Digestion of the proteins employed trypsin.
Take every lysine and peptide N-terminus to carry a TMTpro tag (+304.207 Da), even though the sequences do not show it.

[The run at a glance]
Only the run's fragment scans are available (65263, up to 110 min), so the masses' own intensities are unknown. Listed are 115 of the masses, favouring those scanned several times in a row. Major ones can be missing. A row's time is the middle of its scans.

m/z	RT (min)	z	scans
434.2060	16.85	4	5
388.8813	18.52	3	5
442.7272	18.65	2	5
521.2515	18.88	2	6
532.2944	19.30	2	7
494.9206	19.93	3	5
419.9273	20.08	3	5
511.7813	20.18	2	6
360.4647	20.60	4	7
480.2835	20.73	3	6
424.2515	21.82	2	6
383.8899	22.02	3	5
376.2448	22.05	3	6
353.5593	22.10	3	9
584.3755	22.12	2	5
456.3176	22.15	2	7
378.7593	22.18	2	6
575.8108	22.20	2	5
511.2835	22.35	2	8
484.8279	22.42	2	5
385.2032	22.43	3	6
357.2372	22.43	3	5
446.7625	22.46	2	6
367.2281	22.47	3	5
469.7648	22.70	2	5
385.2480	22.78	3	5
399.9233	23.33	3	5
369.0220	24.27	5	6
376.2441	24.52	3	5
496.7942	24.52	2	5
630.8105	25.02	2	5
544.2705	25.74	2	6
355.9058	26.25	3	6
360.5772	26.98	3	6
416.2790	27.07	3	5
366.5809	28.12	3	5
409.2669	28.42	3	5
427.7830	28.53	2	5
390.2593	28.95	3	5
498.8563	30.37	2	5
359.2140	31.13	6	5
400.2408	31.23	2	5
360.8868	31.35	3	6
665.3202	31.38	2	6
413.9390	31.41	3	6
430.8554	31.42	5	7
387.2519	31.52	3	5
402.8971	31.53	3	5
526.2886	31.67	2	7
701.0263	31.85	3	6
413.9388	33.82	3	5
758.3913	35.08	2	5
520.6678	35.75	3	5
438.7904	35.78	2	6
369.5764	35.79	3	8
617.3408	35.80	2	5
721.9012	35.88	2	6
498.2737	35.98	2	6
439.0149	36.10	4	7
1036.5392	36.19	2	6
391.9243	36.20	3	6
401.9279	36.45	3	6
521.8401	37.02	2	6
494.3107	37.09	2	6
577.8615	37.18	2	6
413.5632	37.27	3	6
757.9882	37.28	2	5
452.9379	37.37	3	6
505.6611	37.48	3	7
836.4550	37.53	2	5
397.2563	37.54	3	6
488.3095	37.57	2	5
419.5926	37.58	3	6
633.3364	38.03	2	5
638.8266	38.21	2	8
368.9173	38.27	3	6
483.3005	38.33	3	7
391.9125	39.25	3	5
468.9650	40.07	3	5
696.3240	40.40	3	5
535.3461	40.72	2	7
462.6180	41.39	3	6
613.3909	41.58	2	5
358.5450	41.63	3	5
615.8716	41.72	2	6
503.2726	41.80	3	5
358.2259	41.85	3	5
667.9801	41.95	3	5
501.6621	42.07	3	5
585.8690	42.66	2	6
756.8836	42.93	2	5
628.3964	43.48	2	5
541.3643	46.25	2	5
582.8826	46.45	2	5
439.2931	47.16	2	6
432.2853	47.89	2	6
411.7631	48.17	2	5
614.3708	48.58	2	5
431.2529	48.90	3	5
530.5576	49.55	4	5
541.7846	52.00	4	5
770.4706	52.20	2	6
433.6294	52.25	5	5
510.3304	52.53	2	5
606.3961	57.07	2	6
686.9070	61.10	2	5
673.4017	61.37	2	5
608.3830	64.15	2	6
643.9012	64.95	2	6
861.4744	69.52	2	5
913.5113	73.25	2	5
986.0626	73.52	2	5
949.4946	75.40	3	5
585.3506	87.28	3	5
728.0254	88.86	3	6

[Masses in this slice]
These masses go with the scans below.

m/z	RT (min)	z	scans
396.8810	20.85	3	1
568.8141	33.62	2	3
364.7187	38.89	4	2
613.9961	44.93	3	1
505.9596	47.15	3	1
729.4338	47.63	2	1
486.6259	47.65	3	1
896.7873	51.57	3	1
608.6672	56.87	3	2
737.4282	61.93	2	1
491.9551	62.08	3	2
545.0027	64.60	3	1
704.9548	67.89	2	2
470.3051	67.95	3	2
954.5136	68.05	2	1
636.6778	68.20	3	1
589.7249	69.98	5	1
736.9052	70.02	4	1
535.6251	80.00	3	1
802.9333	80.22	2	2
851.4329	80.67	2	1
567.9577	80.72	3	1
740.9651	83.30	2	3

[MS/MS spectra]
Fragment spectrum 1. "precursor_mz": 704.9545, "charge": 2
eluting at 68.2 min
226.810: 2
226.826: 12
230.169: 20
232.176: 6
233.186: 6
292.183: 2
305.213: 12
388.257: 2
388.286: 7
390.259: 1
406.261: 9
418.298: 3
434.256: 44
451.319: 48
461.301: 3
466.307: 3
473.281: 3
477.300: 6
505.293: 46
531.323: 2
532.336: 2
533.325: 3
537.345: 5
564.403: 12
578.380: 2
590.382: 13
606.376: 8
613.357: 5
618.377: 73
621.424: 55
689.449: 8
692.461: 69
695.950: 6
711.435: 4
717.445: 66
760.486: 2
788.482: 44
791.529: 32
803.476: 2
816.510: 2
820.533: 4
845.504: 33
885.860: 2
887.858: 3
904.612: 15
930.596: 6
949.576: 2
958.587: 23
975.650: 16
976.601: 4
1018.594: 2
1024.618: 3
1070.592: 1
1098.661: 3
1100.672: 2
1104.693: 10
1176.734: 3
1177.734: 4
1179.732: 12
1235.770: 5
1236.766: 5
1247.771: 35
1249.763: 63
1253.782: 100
Candidate: EALVAGLK (0.99)
Peaks accounted for: 305.213 -> tag ion, 406.261 -> a1, 434.256 -> b1, 451.319 -> y1, 477.300 -> a2, 505.293 -> b2, 564.403 -> y2, 590.382 -> a3, 618.377 -> b3, 621.424 -> y3, 689.449 -> a4, 692.461 -> y4, 695.950 -> p-H2O 2+, 717.445 -> b4, 760.486 -> a5, 788.482 -> b5, 791.529 -> y5, 845.504 -> b6, 904.612 -> y6, 930.596 -> a7, 958.587 -> b7, 975.650 -> y7

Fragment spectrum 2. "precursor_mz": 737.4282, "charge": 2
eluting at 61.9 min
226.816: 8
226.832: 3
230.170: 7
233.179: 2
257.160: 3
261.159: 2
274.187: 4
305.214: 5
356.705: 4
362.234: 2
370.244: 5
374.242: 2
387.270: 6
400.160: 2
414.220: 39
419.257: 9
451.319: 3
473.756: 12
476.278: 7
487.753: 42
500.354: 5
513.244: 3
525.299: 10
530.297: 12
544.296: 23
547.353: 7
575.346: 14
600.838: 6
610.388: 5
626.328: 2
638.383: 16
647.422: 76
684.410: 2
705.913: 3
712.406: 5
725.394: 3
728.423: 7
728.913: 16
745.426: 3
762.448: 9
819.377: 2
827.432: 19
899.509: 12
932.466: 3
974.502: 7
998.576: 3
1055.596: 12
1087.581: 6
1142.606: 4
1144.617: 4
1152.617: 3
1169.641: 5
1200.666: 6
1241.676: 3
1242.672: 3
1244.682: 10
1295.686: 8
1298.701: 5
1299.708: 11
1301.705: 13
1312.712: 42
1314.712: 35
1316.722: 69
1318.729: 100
Candidate: NGVHDFILVR (0.99)
Peaks accounted for: 257.160 -> y2-NH3, 261.159 -> FI internal, 274.187 -> y2, 305.214 -> tag ion, 370.244 -> y3-NH3, 374.242 -> FIL internal, 387.270 -> y3, 400.160 -> HDF internal, 414.220 -> b5 2+, 419.257 -> b1, 476.278 -> b2, 487.753 -> b6 2+, 500.354 -> y4, 513.244 -> HDFI internal, 544.296 -> b7 2+, 547.353 -> a3, 575.346 -> b3, 600.838 -> b8 2+, 647.422 -> y5, 684.410 -> a4, 712.406 -> b4, 728.423 -> p-H2O 2+, 728.913 -> p-NH3 2+, 745.426 -> y6-NH3, 762.448 -> y6, 827.432 -> b5, 899.509 -> y7, 974.502 -> b6, 998.576 -> y8, 1055.596 -> y9, 1087.581 -> b7, 1200.666 -> b8

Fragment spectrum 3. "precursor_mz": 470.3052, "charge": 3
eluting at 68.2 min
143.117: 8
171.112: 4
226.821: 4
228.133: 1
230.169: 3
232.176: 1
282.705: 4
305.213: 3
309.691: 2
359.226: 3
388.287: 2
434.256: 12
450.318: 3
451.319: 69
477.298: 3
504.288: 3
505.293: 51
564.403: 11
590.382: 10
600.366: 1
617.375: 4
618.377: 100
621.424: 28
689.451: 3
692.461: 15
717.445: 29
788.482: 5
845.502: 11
Same neutral mass as scan 1, at another charge and at about the same time. The peaks in common include that scan's b3, b4, b5, b6, y1, y2, y3 and y4.
Candidate: EALVAGLK (0.99)
Peaks accounted for: 143.117 -> VA-CO internal, 171.112 -> VA internal, 228.133 -> VAG internal, 282.705 -> y2 2+, 305.213 -> tag ion, 434.256 -> b1, 451.319 -> y1, 477.298 -> a2, 505.293 -> b2, 564.403 -> y2, 590.382 -> a3, 600.366 -> b3-H2O, 618.377 -> b3, 621.424 -> y3, 689.451 -> a4, 692.461 -> y4, 717.445 -> b4, 788.482 -> b5, 845.502 -> b6

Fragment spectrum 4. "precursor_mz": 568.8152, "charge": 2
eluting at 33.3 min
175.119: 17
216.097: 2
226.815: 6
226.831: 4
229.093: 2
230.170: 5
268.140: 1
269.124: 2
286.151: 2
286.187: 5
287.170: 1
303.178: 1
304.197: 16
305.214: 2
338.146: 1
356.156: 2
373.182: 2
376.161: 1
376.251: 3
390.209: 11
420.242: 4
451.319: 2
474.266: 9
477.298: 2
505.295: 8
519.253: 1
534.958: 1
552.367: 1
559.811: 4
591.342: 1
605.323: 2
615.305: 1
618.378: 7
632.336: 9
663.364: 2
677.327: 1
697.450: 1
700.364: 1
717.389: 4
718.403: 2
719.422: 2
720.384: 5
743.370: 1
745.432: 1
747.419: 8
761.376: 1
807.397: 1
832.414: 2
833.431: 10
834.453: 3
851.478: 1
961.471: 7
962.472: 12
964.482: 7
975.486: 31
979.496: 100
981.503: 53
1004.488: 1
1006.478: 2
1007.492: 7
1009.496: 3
Candidate: AELESQR (0.99)
Peaks accounted for: 175.119 -> y1, 286.151 -> y2-NH3, 303.178 -> y2, 305.214 -> tag ion, 373.182 -> y3-NH3, 376.251 -> b1, 390.209 -> y3, 477.298 -> a2, 505.295 -> b2, 519.253 -> y4, 559.811 -> p-H2O 2+, 615.305 -> y5-NH3, 618.378 -> b3, 632.336 -> y5, 719.422 -> a4, 743.370 -> y6-H2O, 747.419 -> b4, 761.376 -> y6, 834.453 -> b5

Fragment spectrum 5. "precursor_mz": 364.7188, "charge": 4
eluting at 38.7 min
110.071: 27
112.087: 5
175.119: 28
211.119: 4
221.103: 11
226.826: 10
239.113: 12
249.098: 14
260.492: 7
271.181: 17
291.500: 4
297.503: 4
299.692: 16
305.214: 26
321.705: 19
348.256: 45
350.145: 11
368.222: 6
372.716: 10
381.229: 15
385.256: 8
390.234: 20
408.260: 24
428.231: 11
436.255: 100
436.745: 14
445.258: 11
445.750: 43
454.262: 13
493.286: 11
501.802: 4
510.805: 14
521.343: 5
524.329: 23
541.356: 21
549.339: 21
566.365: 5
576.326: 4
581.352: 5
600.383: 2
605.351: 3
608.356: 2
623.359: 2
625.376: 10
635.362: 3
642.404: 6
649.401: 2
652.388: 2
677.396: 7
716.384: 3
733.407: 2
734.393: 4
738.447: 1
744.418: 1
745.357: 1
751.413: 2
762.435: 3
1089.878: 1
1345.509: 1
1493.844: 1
Candidate: MLQHTPIRR (0.99)
Peaks accounted for: 110.071 -> immonium H, 112.087 -> immonium R-NH3, 175.119 -> y1, 211.119 -> HT-CO internal, 221.103 -> HT-H2O internal, 239.113 -> HT internal, 260.492 -> y6 3+, 271.181 -> y4 2+, 305.214 -> tag ion, 321.705 -> y5 2+, 381.229 -> y6-H2O 2+, 390.234 -> y6 2+, 408.260 -> a1, 436.255 -> b1, 445.258 -> y7-H2O 2+, 445.750 -> y7-NH3 2+, 454.262 -> y7 2+, 501.802 -> y8-H2O 2+, 510.805 -> y8 2+, 521.343 -> a2, 524.329 -> y4-NH3, 541.356 -> y4, 549.339 -> b2, 625.376 -> y5-NH3, 642.404 -> y5, 649.401 -> a3, 677.396 -> b3, 762.435 -> y6-NH3

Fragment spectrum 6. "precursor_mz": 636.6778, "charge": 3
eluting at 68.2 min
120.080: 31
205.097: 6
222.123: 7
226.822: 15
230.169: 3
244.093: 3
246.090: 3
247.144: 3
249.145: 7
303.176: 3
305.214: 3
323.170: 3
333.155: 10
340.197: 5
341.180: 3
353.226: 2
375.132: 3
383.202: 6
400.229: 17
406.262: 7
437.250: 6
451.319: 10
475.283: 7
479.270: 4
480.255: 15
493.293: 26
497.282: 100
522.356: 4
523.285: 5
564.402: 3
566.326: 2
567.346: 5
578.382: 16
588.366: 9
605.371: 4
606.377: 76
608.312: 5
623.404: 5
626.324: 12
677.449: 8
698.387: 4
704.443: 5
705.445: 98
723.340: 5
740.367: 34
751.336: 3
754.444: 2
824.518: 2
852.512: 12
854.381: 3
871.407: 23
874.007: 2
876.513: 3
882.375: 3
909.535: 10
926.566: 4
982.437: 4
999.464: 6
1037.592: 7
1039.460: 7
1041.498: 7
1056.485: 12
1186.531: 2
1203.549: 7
Candidate: VYMGNGDIMTAK (0.99)
Peaks accounted for: 305.214 -> tag ion, 451.319 -> y1, 522.356 -> y2, 567.346 -> b2, 606.377 -> y3-NH3, 623.404 -> y3, 698.387 -> b3, 754.444 -> y4, 1041.498 -> b7
Further peaks fit a co-eluting peptide: TSLVFGQMNEPPGAR/3 at m/z 636.67, with 303.176 -> y3, 400.229 -> y4, 493.293 -> b2, 497.282 -> y5, 626.324 -> y6, 705.445 -> b4, 740.367 -> y7, 852.512 -> b5, 871.407 -> y8, 909.535 -> b6, 999.464 -> y9, 1037.592 -> b7, 1056.485 -> y10, 1203.549 -> y11

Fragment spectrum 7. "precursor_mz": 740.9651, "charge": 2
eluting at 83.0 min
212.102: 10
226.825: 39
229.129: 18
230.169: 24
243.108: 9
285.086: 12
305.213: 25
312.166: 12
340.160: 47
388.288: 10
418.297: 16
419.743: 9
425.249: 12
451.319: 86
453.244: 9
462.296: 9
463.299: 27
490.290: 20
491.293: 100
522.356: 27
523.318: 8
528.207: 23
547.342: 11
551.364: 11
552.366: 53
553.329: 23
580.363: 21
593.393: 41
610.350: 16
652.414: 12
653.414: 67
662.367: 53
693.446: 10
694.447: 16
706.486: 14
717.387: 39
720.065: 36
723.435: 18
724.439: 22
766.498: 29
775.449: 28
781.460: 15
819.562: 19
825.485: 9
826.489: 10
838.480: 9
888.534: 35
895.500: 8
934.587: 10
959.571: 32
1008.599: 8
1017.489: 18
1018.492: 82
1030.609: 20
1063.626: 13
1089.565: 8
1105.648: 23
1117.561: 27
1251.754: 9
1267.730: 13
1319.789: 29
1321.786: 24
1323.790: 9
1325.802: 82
Candidate: LEDLLAAK (0.99)
Peaks accounted for: 305.213 -> tag ion, 418.297 -> b1, 451.319 -> y1, 522.356 -> y2, 523.318 -> y7-H2O 2+, 547.342 -> b2, 593.393 -> y3, 662.367 -> b3, 775.449 -> b4, 819.562 -> y5, 888.534 -> b5, 934.587 -> y6, 959.571 -> b6, 1030.609 -> b7, 1063.626 -> y7
Further peaks fit a co-eluting peptide: WPEWDVPGGQLTTK/3 at m/z 741.41, with 552.366 -> y2, 653.414 -> y3, 717.387 -> b3, 766.498 -> y4, 1008.599 -> y7, 1018.492 -> b5, 1105.648 -> y8, 1117.561 -> b6

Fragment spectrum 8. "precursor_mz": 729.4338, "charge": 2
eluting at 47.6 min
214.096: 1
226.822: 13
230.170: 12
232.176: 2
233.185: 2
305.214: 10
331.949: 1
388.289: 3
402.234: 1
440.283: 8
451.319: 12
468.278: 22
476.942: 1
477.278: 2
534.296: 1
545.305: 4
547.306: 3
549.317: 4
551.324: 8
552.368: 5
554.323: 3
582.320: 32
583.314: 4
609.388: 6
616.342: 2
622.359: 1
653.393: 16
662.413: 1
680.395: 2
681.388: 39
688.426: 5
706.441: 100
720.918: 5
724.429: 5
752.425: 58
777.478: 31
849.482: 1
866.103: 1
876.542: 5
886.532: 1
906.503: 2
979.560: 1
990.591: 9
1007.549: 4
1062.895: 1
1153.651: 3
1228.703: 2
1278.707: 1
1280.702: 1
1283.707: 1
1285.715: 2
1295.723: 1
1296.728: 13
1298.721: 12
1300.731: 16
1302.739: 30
Candidate: YNVAPGTK (0.99)
Peaks accounted for: 305.214 -> tag ion, 440.283 -> a1, 451.319 -> y1, 468.278 -> b1, 552.368 -> y2, 554.323 -> a2, 582.320 -> b2, 609.388 -> y3, 653.393 -> a3, 681.388 -> b3, 688.426 -> y4-H2O, 706.441 -> y4, 720.918 -> p-NH3 2+, 724.429 -> a4, 752.425 -> b4, 777.478 -> y5, 849.482 -> b5, 876.542 -> y6, 906.503 -> b6, 990.591 -> y7, 1007.549 -> b7

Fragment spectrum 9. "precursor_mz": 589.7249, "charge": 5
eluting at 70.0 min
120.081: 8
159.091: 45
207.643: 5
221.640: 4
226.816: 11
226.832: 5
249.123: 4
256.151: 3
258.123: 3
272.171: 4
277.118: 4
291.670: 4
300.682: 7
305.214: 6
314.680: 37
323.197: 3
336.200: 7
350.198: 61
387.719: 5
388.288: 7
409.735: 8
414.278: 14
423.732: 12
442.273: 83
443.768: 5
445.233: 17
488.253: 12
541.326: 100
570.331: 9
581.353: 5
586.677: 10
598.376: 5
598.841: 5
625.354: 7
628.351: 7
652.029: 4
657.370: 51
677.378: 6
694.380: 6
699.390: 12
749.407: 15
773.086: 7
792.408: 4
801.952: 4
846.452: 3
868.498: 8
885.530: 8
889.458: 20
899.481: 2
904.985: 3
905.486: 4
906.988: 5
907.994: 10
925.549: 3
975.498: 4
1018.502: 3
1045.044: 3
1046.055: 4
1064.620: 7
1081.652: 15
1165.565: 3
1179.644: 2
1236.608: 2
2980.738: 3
Candidate: HWAFEPDKEDPVSSLGIRPR (0.99)
Peaks accounted for: 120.081 -> immonium F, 159.091 -> immonium W, 221.640 -> b1 2+, 249.123 -> FE-CO internal, 258.123 -> WA internal, 272.171 -> y2, 277.118 -> FE internal, 305.214 -> tag ion, 314.680 -> b2 2+, 350.198 -> b3 2+, 414.278 -> a1, 423.732 -> b4 2+, 442.273 -> b1, 488.253 -> b5 2+, 541.326 -> y10 2+, 581.353 -> y5-NH3, 586.677 -> y13 3+, 598.376 -> y5, 598.841 -> y11 2+, 628.351 -> b2, 657.370 -> y15 3+, 677.378 -> DKE internal, 699.390 -> b3, 749.407 -> y17 3+, 773.086 -> y18 3+, 792.408 -> DKED internal, 846.452 -> b4, 868.498 -> y8-NH3, 885.530 -> y8, 889.458 -> PDKED internal, 975.498 -> b5, 1064.620 -> y10-NH3, 1081.652 -> y10, 1179.644 -> y11-NH3

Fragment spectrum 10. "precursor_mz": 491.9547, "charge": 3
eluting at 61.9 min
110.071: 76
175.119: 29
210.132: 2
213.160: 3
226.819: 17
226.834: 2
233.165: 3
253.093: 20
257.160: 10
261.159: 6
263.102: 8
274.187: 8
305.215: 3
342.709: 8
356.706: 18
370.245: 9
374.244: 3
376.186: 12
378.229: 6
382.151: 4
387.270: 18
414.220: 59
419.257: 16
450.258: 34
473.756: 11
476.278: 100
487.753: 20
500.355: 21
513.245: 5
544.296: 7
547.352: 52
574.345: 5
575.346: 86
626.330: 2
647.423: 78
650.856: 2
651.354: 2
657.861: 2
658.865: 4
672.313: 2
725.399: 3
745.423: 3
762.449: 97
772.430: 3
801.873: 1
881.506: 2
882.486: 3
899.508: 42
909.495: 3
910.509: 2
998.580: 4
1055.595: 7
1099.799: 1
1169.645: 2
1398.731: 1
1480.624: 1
Same neutral mass as scan 2, at another charge and at about the same time. Shared peaks include that scan's y2, y3, y4, y5, y6, y7, y8 and y9.
Candidate: NGVHDFILVR (0.99)
Peaks accounted for: 110.071 -> immonium H, 175.119 -> y1, 213.160 -> LV internal, 233.165 -> FI-CO internal, 253.093 -> HD internal, 257.160 -> y2-NH3, 261.159 -> FI internal, 263.102 -> DF internal, 274.187 -> y2, 305.215 -> tag ion, 356.706 -> b4 2+, 370.245 -> y3-NH3, 374.244 -> FIL internal, 376.186 -> DFI internal, 387.270 -> y3, 414.220 -> b5 2+, 419.257 -> b1, 450.258 -> y7 2+, 476.278 -> b2, 487.753 -> b6 2+, 500.355 -> y4, 513.245 -> HDFI internal, 544.296 -> b7 2+, 547.352 -> a3, 575.346 -> b3, 647.423 -> y5, 745.423 -> y6-NH3, 762.449 -> y6, 881.506 -> y7-H2O, 882.486 -> y7-NH3, 899.508 -> y7, 998.580 -> y8, 1055.595 -> y9

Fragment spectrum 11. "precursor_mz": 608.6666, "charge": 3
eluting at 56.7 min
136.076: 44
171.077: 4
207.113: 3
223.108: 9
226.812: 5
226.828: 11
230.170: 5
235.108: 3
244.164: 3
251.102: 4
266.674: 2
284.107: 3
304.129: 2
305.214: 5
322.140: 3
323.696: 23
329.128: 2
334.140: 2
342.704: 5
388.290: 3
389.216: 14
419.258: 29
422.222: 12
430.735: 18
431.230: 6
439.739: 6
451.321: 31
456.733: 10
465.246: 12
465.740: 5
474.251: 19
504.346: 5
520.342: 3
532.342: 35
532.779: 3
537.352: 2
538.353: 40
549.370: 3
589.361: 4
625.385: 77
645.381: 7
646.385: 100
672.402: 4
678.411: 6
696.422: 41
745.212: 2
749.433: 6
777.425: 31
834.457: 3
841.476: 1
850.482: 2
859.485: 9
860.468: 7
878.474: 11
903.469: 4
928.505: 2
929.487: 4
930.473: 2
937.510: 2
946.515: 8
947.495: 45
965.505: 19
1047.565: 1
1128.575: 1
Candidate: NINMTSYASSK (0.99)
Peaks accounted for: 136.076 -> immonium Y, 207.113 -> YA-CO internal, 223.108 -> SY-CO internal, 235.108 -> YA internal, 251.102 -> SY internal, 304.129 -> SYA-H2O internal, 305.214 -> tag ion, 322.140 -> SYA internal, 419.258 -> b1, 451.321 -> y1, 465.246 -> y6-NH3 2+, 504.346 -> a2, 520.342 -> y2-H2O, 532.342 -> b2, 538.353 -> y2, 625.385 -> y3, 646.385 -> b3, 678.411 -> y4-H2O, 696.422 -> y4, 749.433 -> a4, 777.425 -> b4, 841.476 -> y5-H2O, 850.482 -> a5, 859.485 -> y5, 860.468 -> b5-H2O, 878.474 -> b5, 928.505 -> y6-H2O, 929.487 -> y6-NH3, 937.510 -> a6, 946.515 -> y6, 947.495 -> b6-H2O, 965.505 -> b6, 1047.565 -> y7, 1128.575 -> b7

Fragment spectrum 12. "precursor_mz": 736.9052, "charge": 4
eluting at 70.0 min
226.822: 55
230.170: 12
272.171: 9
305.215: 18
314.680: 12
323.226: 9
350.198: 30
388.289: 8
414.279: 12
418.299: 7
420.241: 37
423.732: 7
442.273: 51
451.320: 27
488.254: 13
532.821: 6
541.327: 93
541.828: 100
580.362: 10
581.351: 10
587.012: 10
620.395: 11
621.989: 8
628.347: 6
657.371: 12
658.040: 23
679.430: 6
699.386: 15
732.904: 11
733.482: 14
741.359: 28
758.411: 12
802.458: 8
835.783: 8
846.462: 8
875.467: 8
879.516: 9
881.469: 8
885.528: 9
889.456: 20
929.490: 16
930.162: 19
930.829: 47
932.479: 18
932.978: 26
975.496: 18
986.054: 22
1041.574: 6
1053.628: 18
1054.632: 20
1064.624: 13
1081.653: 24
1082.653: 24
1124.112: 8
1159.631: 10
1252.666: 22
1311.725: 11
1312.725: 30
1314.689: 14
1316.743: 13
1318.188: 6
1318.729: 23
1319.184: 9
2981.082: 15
The same neutral mass as scan 9, in a different charge state and at about the same time. Recurring here: scan 9's b4 2+, b5, b5 2+, y2, y8, y10, y10 2+ and y15 3+.
Candidate: HWAFEPDKEDPVSSLGIRPR (0.90)
Peaks accounted for: 272.171 -> y2, 305.215 -> tag ion, 314.680 -> b2 2+, 350.198 -> b3 2+, 414.279 -> a1, 423.732 -> b4 2+, 442.273 -> b1, 488.254 -> b5 2+, 541.327 -> y10 2+, 541.828 -> y10 2+ isotope, 581.351 -> y5-NH3, 621.989 -> b10 3+, 628.347 -> b2, 657.371 -> y15 3+, 699.386 -> b3, 846.462 -> b4, 879.516 -> y13 2+, 885.528 -> y8, 889.456 -> PDKED internal, 932.479 -> b10 2+, 932.978 -> b10 2+ isotope, 975.496 -> b5, 1064.624 -> y10-NH3, 1081.653 -> y10, 1082.653 -> y10 isotope

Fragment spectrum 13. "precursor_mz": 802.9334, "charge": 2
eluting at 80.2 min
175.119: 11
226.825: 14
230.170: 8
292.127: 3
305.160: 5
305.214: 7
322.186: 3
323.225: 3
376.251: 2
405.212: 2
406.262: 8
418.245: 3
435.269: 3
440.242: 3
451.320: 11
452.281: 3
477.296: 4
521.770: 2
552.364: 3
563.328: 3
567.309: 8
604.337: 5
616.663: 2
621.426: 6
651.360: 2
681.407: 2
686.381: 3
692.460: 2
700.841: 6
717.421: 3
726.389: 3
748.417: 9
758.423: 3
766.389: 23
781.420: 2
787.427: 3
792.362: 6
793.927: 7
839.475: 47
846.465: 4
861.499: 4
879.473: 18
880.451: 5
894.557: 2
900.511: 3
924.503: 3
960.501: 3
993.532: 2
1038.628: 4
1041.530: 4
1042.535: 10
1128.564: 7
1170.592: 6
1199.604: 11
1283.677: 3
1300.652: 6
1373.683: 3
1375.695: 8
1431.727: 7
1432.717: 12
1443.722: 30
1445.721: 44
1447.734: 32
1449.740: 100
Candidate: TASSDLYQLFR (0.99)
Peaks accounted for: 175.119 -> y1, 305.160 -> y2-NH3, 305.214 -> tag ion, 322.186 -> y2, 405.212 -> LYQ internal, 406.262 -> b1, 418.245 -> y3-NH3, 435.269 -> y3, 477.296 -> b2, 563.328 -> y4, 651.360 -> b4, 726.389 -> y5, 766.389 -> b5, 793.927 -> p-H2O 2+, 839.475 -> y6, 879.473 -> b6, 1041.530 -> y8, 1042.535 -> b7, 1128.564 -> y9, 1170.592 -> b8, 1199.604 -> y10, 1283.677 -> b9

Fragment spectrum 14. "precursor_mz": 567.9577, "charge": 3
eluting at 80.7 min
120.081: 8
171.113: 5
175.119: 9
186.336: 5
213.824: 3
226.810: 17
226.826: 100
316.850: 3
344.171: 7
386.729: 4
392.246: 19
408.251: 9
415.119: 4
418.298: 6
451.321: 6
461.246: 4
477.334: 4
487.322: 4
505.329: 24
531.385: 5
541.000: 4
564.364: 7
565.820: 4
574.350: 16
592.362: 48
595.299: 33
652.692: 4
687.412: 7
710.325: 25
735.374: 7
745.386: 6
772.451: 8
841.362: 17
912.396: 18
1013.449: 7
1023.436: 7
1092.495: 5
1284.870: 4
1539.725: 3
Candidate: SISPTAMDSFWR (0.99)
Peaks accounted for: 120.081 -> immonium F, 175.119 -> y1, 344.171 -> y2-NH3, 392.246 -> b1, 477.334 -> a2, 487.322 -> b2-H2O, 505.329 -> b2, 564.364 -> a3, 574.350 -> b3-H2O, 592.362 -> b3, 595.299 -> y4, 710.325 -> y5, 772.451 -> b5-H2O, 841.362 -> y6, 912.396 -> y7, 1013.449 -> y8, 1092.495 -> y9-H2O

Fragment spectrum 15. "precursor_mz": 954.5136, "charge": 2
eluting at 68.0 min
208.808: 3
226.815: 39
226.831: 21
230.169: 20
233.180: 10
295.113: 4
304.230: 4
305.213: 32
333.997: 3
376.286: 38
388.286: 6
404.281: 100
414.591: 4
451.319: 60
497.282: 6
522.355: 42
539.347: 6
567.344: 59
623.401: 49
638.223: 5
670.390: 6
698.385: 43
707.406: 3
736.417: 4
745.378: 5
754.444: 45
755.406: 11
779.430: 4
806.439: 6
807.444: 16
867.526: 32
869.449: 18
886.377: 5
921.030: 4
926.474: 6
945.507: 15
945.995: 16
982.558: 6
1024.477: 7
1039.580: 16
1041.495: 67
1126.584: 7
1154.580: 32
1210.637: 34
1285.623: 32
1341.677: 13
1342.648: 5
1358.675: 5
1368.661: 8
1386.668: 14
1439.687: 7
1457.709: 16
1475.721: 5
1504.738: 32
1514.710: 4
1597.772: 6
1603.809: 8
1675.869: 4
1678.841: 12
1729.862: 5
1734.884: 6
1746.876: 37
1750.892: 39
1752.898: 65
Same neutral mass as scan 6, in a different charge state and at about the same time. The peaks in common include that scan's b2, b3, b7, y1, y2, y3 and y4.
Candidate: VYMGNGDIMTAK (0.99)
Peaks accounted for: 295.113 -> YM internal, 305.213 -> tag ion, 376.286 -> a1, 404.281 -> b1, 451.319 -> y1, 522.355 -> y2, 539.347 -> a2, 567.344 -> b2, 623.401 -> y3, 670.390 -> a3, 698.385 -> b3, 754.444 -> y4, 755.406 -> b4, 867.526 -> y5, 869.449 -> b5, 926.474 -> b6, 945.507 -> p-H2O 2+, 945.995 -> p-NH3 2+, 982.558 -> y6, 1024.477 -> b7-NH3, 1039.580 -> y7, 1041.495 -> b7, 1126.584 -> a8, 1154.580 -> b8, 1210.637 -> y9, 1285.623 -> b9, 1341.677 -> y10, 1358.675 -> a10, 1368.661 -> b10-H2O, 1386.668 -> b10, 1439.687 -> b11-H2O, 1457.709 -> b11, 1504.738 -> y11

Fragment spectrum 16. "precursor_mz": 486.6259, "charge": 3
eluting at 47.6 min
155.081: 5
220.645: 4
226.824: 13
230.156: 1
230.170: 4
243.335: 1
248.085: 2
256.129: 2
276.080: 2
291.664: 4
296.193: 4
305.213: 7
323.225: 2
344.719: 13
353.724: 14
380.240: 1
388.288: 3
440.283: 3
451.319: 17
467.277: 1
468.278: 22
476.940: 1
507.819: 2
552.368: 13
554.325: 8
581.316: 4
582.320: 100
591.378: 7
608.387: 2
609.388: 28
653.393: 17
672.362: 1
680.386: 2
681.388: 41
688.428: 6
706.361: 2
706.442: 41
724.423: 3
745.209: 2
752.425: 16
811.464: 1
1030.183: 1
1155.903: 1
The same neutral mass as scan 8, in a different charge state and at about the same time. The peaks in common include that scan's b1, b2, b3, b4, y1, y2, y3 and y4.
Candidate: YNVAPGTK (0.99)
Peaks accounted for: 155.081 -> PG internal, 256.129 -> PGT internal, 296.193 -> y3-H2O 2+, 305.213 -> tag ion, 344.719 -> y4-H2O 2+, 353.724 -> y4 2+, 380.240 -> y5-H2O 2+, 440.283 -> a1, 451.319 -> y1, 468.278 -> b1, 552.368 -> y2, 554.325 -> a2, 582.320 -> b2, 591.378 -> y3-H2O, 609.388 -> y3, 653.393 -> a3, 681.388 -> b3, 688.428 -> y4-H2O, 706.442 -> y4, 752.425 -> b4

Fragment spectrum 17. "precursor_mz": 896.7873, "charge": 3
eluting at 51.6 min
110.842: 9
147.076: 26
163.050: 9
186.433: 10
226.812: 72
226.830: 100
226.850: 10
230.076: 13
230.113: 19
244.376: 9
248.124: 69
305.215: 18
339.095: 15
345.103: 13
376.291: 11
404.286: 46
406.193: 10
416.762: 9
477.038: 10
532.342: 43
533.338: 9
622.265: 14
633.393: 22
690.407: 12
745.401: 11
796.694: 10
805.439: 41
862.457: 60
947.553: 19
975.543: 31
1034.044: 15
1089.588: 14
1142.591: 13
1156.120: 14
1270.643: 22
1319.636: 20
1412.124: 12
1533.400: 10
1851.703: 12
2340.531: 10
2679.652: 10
Candidate: VQTGDGINNDVDTKTDGTTQ at M+1 (0.90)
Peaks accounted for: 147.076 -> y1, 230.076 -> ND internal, 230.113 -> y2-H2O, 248.124 -> y2, 305.215 -> tag ion, 376.291 -> a1, 404.286 -> b1, 406.193 -> y4, 532.342 -> b2, 622.265 -> y6, 633.393 -> b3, 690.407 -> b4, 805.439 -> b5, 862.457 -> b6, 947.553 -> a7, 975.543 -> b7, 1089.588 -> b8, 1270.643 -> y9

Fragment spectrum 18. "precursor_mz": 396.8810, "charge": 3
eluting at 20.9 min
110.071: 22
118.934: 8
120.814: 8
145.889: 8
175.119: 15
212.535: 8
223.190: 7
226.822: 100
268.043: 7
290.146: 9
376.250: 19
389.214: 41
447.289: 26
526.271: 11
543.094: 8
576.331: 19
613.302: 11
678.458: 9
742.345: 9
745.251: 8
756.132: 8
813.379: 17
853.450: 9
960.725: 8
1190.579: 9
Candidate: AAESHVDR (0.99)
Peaks accounted for: 110.071 -> immonium H, 175.119 -> y1, 290.146 -> y2, 376.250 -> b1, 389.214 -> y3, 447.289 -> b2, 526.271 -> y4, 576.331 -> b3, 613.302 -> y5, 742.345 -> y6, 813.379 -> y7

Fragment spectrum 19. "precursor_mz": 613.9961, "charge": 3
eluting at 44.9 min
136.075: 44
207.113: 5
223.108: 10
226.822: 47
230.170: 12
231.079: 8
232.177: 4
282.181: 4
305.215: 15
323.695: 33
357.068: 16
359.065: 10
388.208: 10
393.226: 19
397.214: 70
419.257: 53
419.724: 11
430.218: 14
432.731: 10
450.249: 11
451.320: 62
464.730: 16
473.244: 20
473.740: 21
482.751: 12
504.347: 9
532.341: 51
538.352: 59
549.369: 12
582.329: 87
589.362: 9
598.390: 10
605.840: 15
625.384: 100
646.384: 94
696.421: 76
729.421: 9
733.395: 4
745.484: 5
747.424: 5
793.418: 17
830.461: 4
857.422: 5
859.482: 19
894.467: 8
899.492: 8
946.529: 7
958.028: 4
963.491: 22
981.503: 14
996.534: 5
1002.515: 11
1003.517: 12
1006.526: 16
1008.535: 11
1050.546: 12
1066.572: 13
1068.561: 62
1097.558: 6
Against scan 11, the neutral mass is about 15.99 Da heavier. Recurring here: scan 11's b1, b2, b3, y1, y2, y3, y4 and y5. Shifted by that mass: that scan's b4 to 793.418, b5 to 894.467, b6 to 981.503.
Candidate: NINM[Oxidation]TSYASSK (0.99)
Peaks accounted for: 136.075 -> immonium Y, 305.215 -> tag ion, 419.257 -> b1, 451.320 -> y1, 504.347 -> a2, 532.341 -> b2, 538.352 -> y2, 625.384 -> y3, 646.384 -> b3, 696.421 -> y4, 729.421 -> b4-CH4SO, 793.418 -> b4, 859.482 -> y5, 894.467 -> b5, 963.491 -> b6-H2O, 981.503 -> b6

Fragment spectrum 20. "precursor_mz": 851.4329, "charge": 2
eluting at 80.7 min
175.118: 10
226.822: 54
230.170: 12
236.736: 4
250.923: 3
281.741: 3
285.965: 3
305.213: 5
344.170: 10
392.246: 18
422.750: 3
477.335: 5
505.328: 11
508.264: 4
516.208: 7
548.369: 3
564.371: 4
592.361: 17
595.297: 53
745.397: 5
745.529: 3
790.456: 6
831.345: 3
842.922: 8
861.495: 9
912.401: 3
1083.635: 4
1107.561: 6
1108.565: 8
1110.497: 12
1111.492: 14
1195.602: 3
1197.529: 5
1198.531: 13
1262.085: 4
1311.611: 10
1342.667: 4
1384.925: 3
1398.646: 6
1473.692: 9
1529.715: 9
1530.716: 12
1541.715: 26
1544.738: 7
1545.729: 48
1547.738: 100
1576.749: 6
The same neutral mass as scan 14, in a different charge state and at about the same time. Shared peaks include scan 14's b1, b2, b3, y1, y4 and y7.
Candidate: SISPTAMDSFWR (0.99)
Peaks accounted for: 175.118 -> y1, 305.213 -> tag ion, 344.170 -> y2-NH3, 392.246 -> b1, 477.335 -> a2, 505.328 -> b2, 508.264 -> y3, 516.208 -> PTAMD internal, 564.371 -> a3, 592.361 -> b3, 595.297 -> y4, 790.456 -> b5, 842.922 -> p-NH3 2+, 861.495 -> b6, 912.401 -> y7, 1107.561 -> b8, 1110.497 -> y9, 1111.492 -> y9 isotope, 1197.529 -> y10

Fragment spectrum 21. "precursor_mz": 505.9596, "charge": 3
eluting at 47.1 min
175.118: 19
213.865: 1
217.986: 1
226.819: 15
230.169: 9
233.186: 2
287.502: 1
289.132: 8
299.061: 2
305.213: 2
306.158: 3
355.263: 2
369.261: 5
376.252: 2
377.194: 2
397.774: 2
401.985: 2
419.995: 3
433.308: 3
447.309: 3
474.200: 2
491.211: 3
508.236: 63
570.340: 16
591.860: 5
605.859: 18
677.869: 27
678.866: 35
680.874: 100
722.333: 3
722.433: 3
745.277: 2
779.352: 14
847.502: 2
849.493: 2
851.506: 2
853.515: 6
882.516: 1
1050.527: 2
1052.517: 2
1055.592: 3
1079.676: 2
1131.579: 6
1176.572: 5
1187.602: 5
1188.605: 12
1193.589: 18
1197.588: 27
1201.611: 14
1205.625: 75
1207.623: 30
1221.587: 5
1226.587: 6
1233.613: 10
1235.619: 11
Candidate: KGVDMAMR (0.99)
Peaks accounted for: 175.118 -> y1, 289.132 -> y2-NH3, 305.213 -> tag ion, 306.158 -> y2, 369.261 -> b1 2+, 377.194 -> y3, 397.774 -> b2 2+, 447.309 -> b3 2+, 491.211 -> y4-NH3, 508.236 -> y4, 570.340 -> b5 2+, 605.859 -> b6 2+, 722.333 -> y6, 779.352 -> y7

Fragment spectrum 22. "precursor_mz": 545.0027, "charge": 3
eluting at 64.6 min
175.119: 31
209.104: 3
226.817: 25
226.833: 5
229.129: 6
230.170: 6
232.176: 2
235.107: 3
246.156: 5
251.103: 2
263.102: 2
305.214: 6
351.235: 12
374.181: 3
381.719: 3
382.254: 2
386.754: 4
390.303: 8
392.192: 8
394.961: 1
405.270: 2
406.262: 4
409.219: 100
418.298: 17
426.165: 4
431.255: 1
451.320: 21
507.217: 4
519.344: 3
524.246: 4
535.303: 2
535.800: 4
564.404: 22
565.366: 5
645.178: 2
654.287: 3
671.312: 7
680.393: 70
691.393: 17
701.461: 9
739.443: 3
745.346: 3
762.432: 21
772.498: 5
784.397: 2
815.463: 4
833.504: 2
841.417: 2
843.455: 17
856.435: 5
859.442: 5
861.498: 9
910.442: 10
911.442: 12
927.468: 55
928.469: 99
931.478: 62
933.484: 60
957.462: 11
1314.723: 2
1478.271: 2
Candidate: TIGDAVAHLK (0.99)
Peaks accounted for: 305.214 -> tag ion, 351.235 -> y3 2+, 386.754 -> y4 2+, 406.262 -> b1, 451.320 -> y1, 519.344 -> b2, 535.303 -> b8 2+, 564.404 -> y2, 691.393 -> b4, 701.461 -> y3, 762.432 -> b5, 772.498 -> y4, 833.504 -> a6, 861.498 -> b6

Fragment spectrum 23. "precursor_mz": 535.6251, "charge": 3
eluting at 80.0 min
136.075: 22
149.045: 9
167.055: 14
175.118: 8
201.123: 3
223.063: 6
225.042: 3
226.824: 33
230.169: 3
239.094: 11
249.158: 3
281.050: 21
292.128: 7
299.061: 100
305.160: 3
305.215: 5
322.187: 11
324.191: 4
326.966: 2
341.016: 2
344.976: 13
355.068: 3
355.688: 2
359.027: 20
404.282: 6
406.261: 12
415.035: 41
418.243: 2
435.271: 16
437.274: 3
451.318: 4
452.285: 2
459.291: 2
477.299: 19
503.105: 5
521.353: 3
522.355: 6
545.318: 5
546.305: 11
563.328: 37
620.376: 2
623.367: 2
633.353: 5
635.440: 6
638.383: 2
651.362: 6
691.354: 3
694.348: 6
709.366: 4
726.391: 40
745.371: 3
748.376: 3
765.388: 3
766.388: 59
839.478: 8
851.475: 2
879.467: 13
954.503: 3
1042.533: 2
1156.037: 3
Same neutral mass as scan 13, at another charge and at about the same time. Recurring here: scan 13's b6, b7, y1, y2, y3, y4, y5 and y6.
Candidate: TASSDLYQLFR (0.99)
Peaks accounted for: 136.075 -> immonium Y, 175.118 -> y1, 292.128 -> YQ internal, 305.160 -> y2-NH3, 305.215 -> tag ion, 322.187 -> y2, 406.261 -> b1, 418.243 -> y3-NH3, 435.271 -> y3, 459.291 -> b2-H2O, 477.299 -> b2, 545.318 -> y4-H2O, 546.305 -> y4-NH3, 563.328 -> y4, 623.367 -> a4, 633.353 -> b4-H2O, 651.362 -> b4, 709.366 -> y5-NH3, 726.391 -> y5, 748.376 -> b5-H2O, 766.388 -> b5, 839.478 -> y6, 851.475 -> a6, 879.467 -> b6, 954.503 -> y7, 1042.533 -> b7

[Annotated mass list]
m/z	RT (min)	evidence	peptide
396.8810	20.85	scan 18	AAESHVDR
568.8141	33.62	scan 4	AELESQR
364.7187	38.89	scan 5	MLQHTPIRR
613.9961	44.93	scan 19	NINM[Oxidation]TSYASSK
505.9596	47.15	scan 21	KGVDMAMR
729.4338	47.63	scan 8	YNVAPGTK
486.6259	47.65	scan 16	YNVAPGTK
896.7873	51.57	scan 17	VQTGDGINNDVDTKTDGTTQ at M+1
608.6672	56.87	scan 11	NINMTSYASSK
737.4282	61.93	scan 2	NGVHDFILVR
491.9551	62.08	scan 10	NGVHDFILVR
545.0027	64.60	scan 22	TIGDAVAHLK
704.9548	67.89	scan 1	EALVAGLK
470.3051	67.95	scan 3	EALVAGLK
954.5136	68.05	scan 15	VYMGNGDIMTAK
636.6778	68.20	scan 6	VYMGNGDIMTAK
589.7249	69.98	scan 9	HWAFEPDKEDPVSSLGIRPR
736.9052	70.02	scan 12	HWAFEPDKEDPVSSLGIRPR
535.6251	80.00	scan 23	TASSDLYQLFR
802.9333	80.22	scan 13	TASSDLYQLFR
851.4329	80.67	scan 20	SISPTAMDSFWR
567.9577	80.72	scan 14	SISPTAMDSFWR
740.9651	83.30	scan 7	LEDLLAAK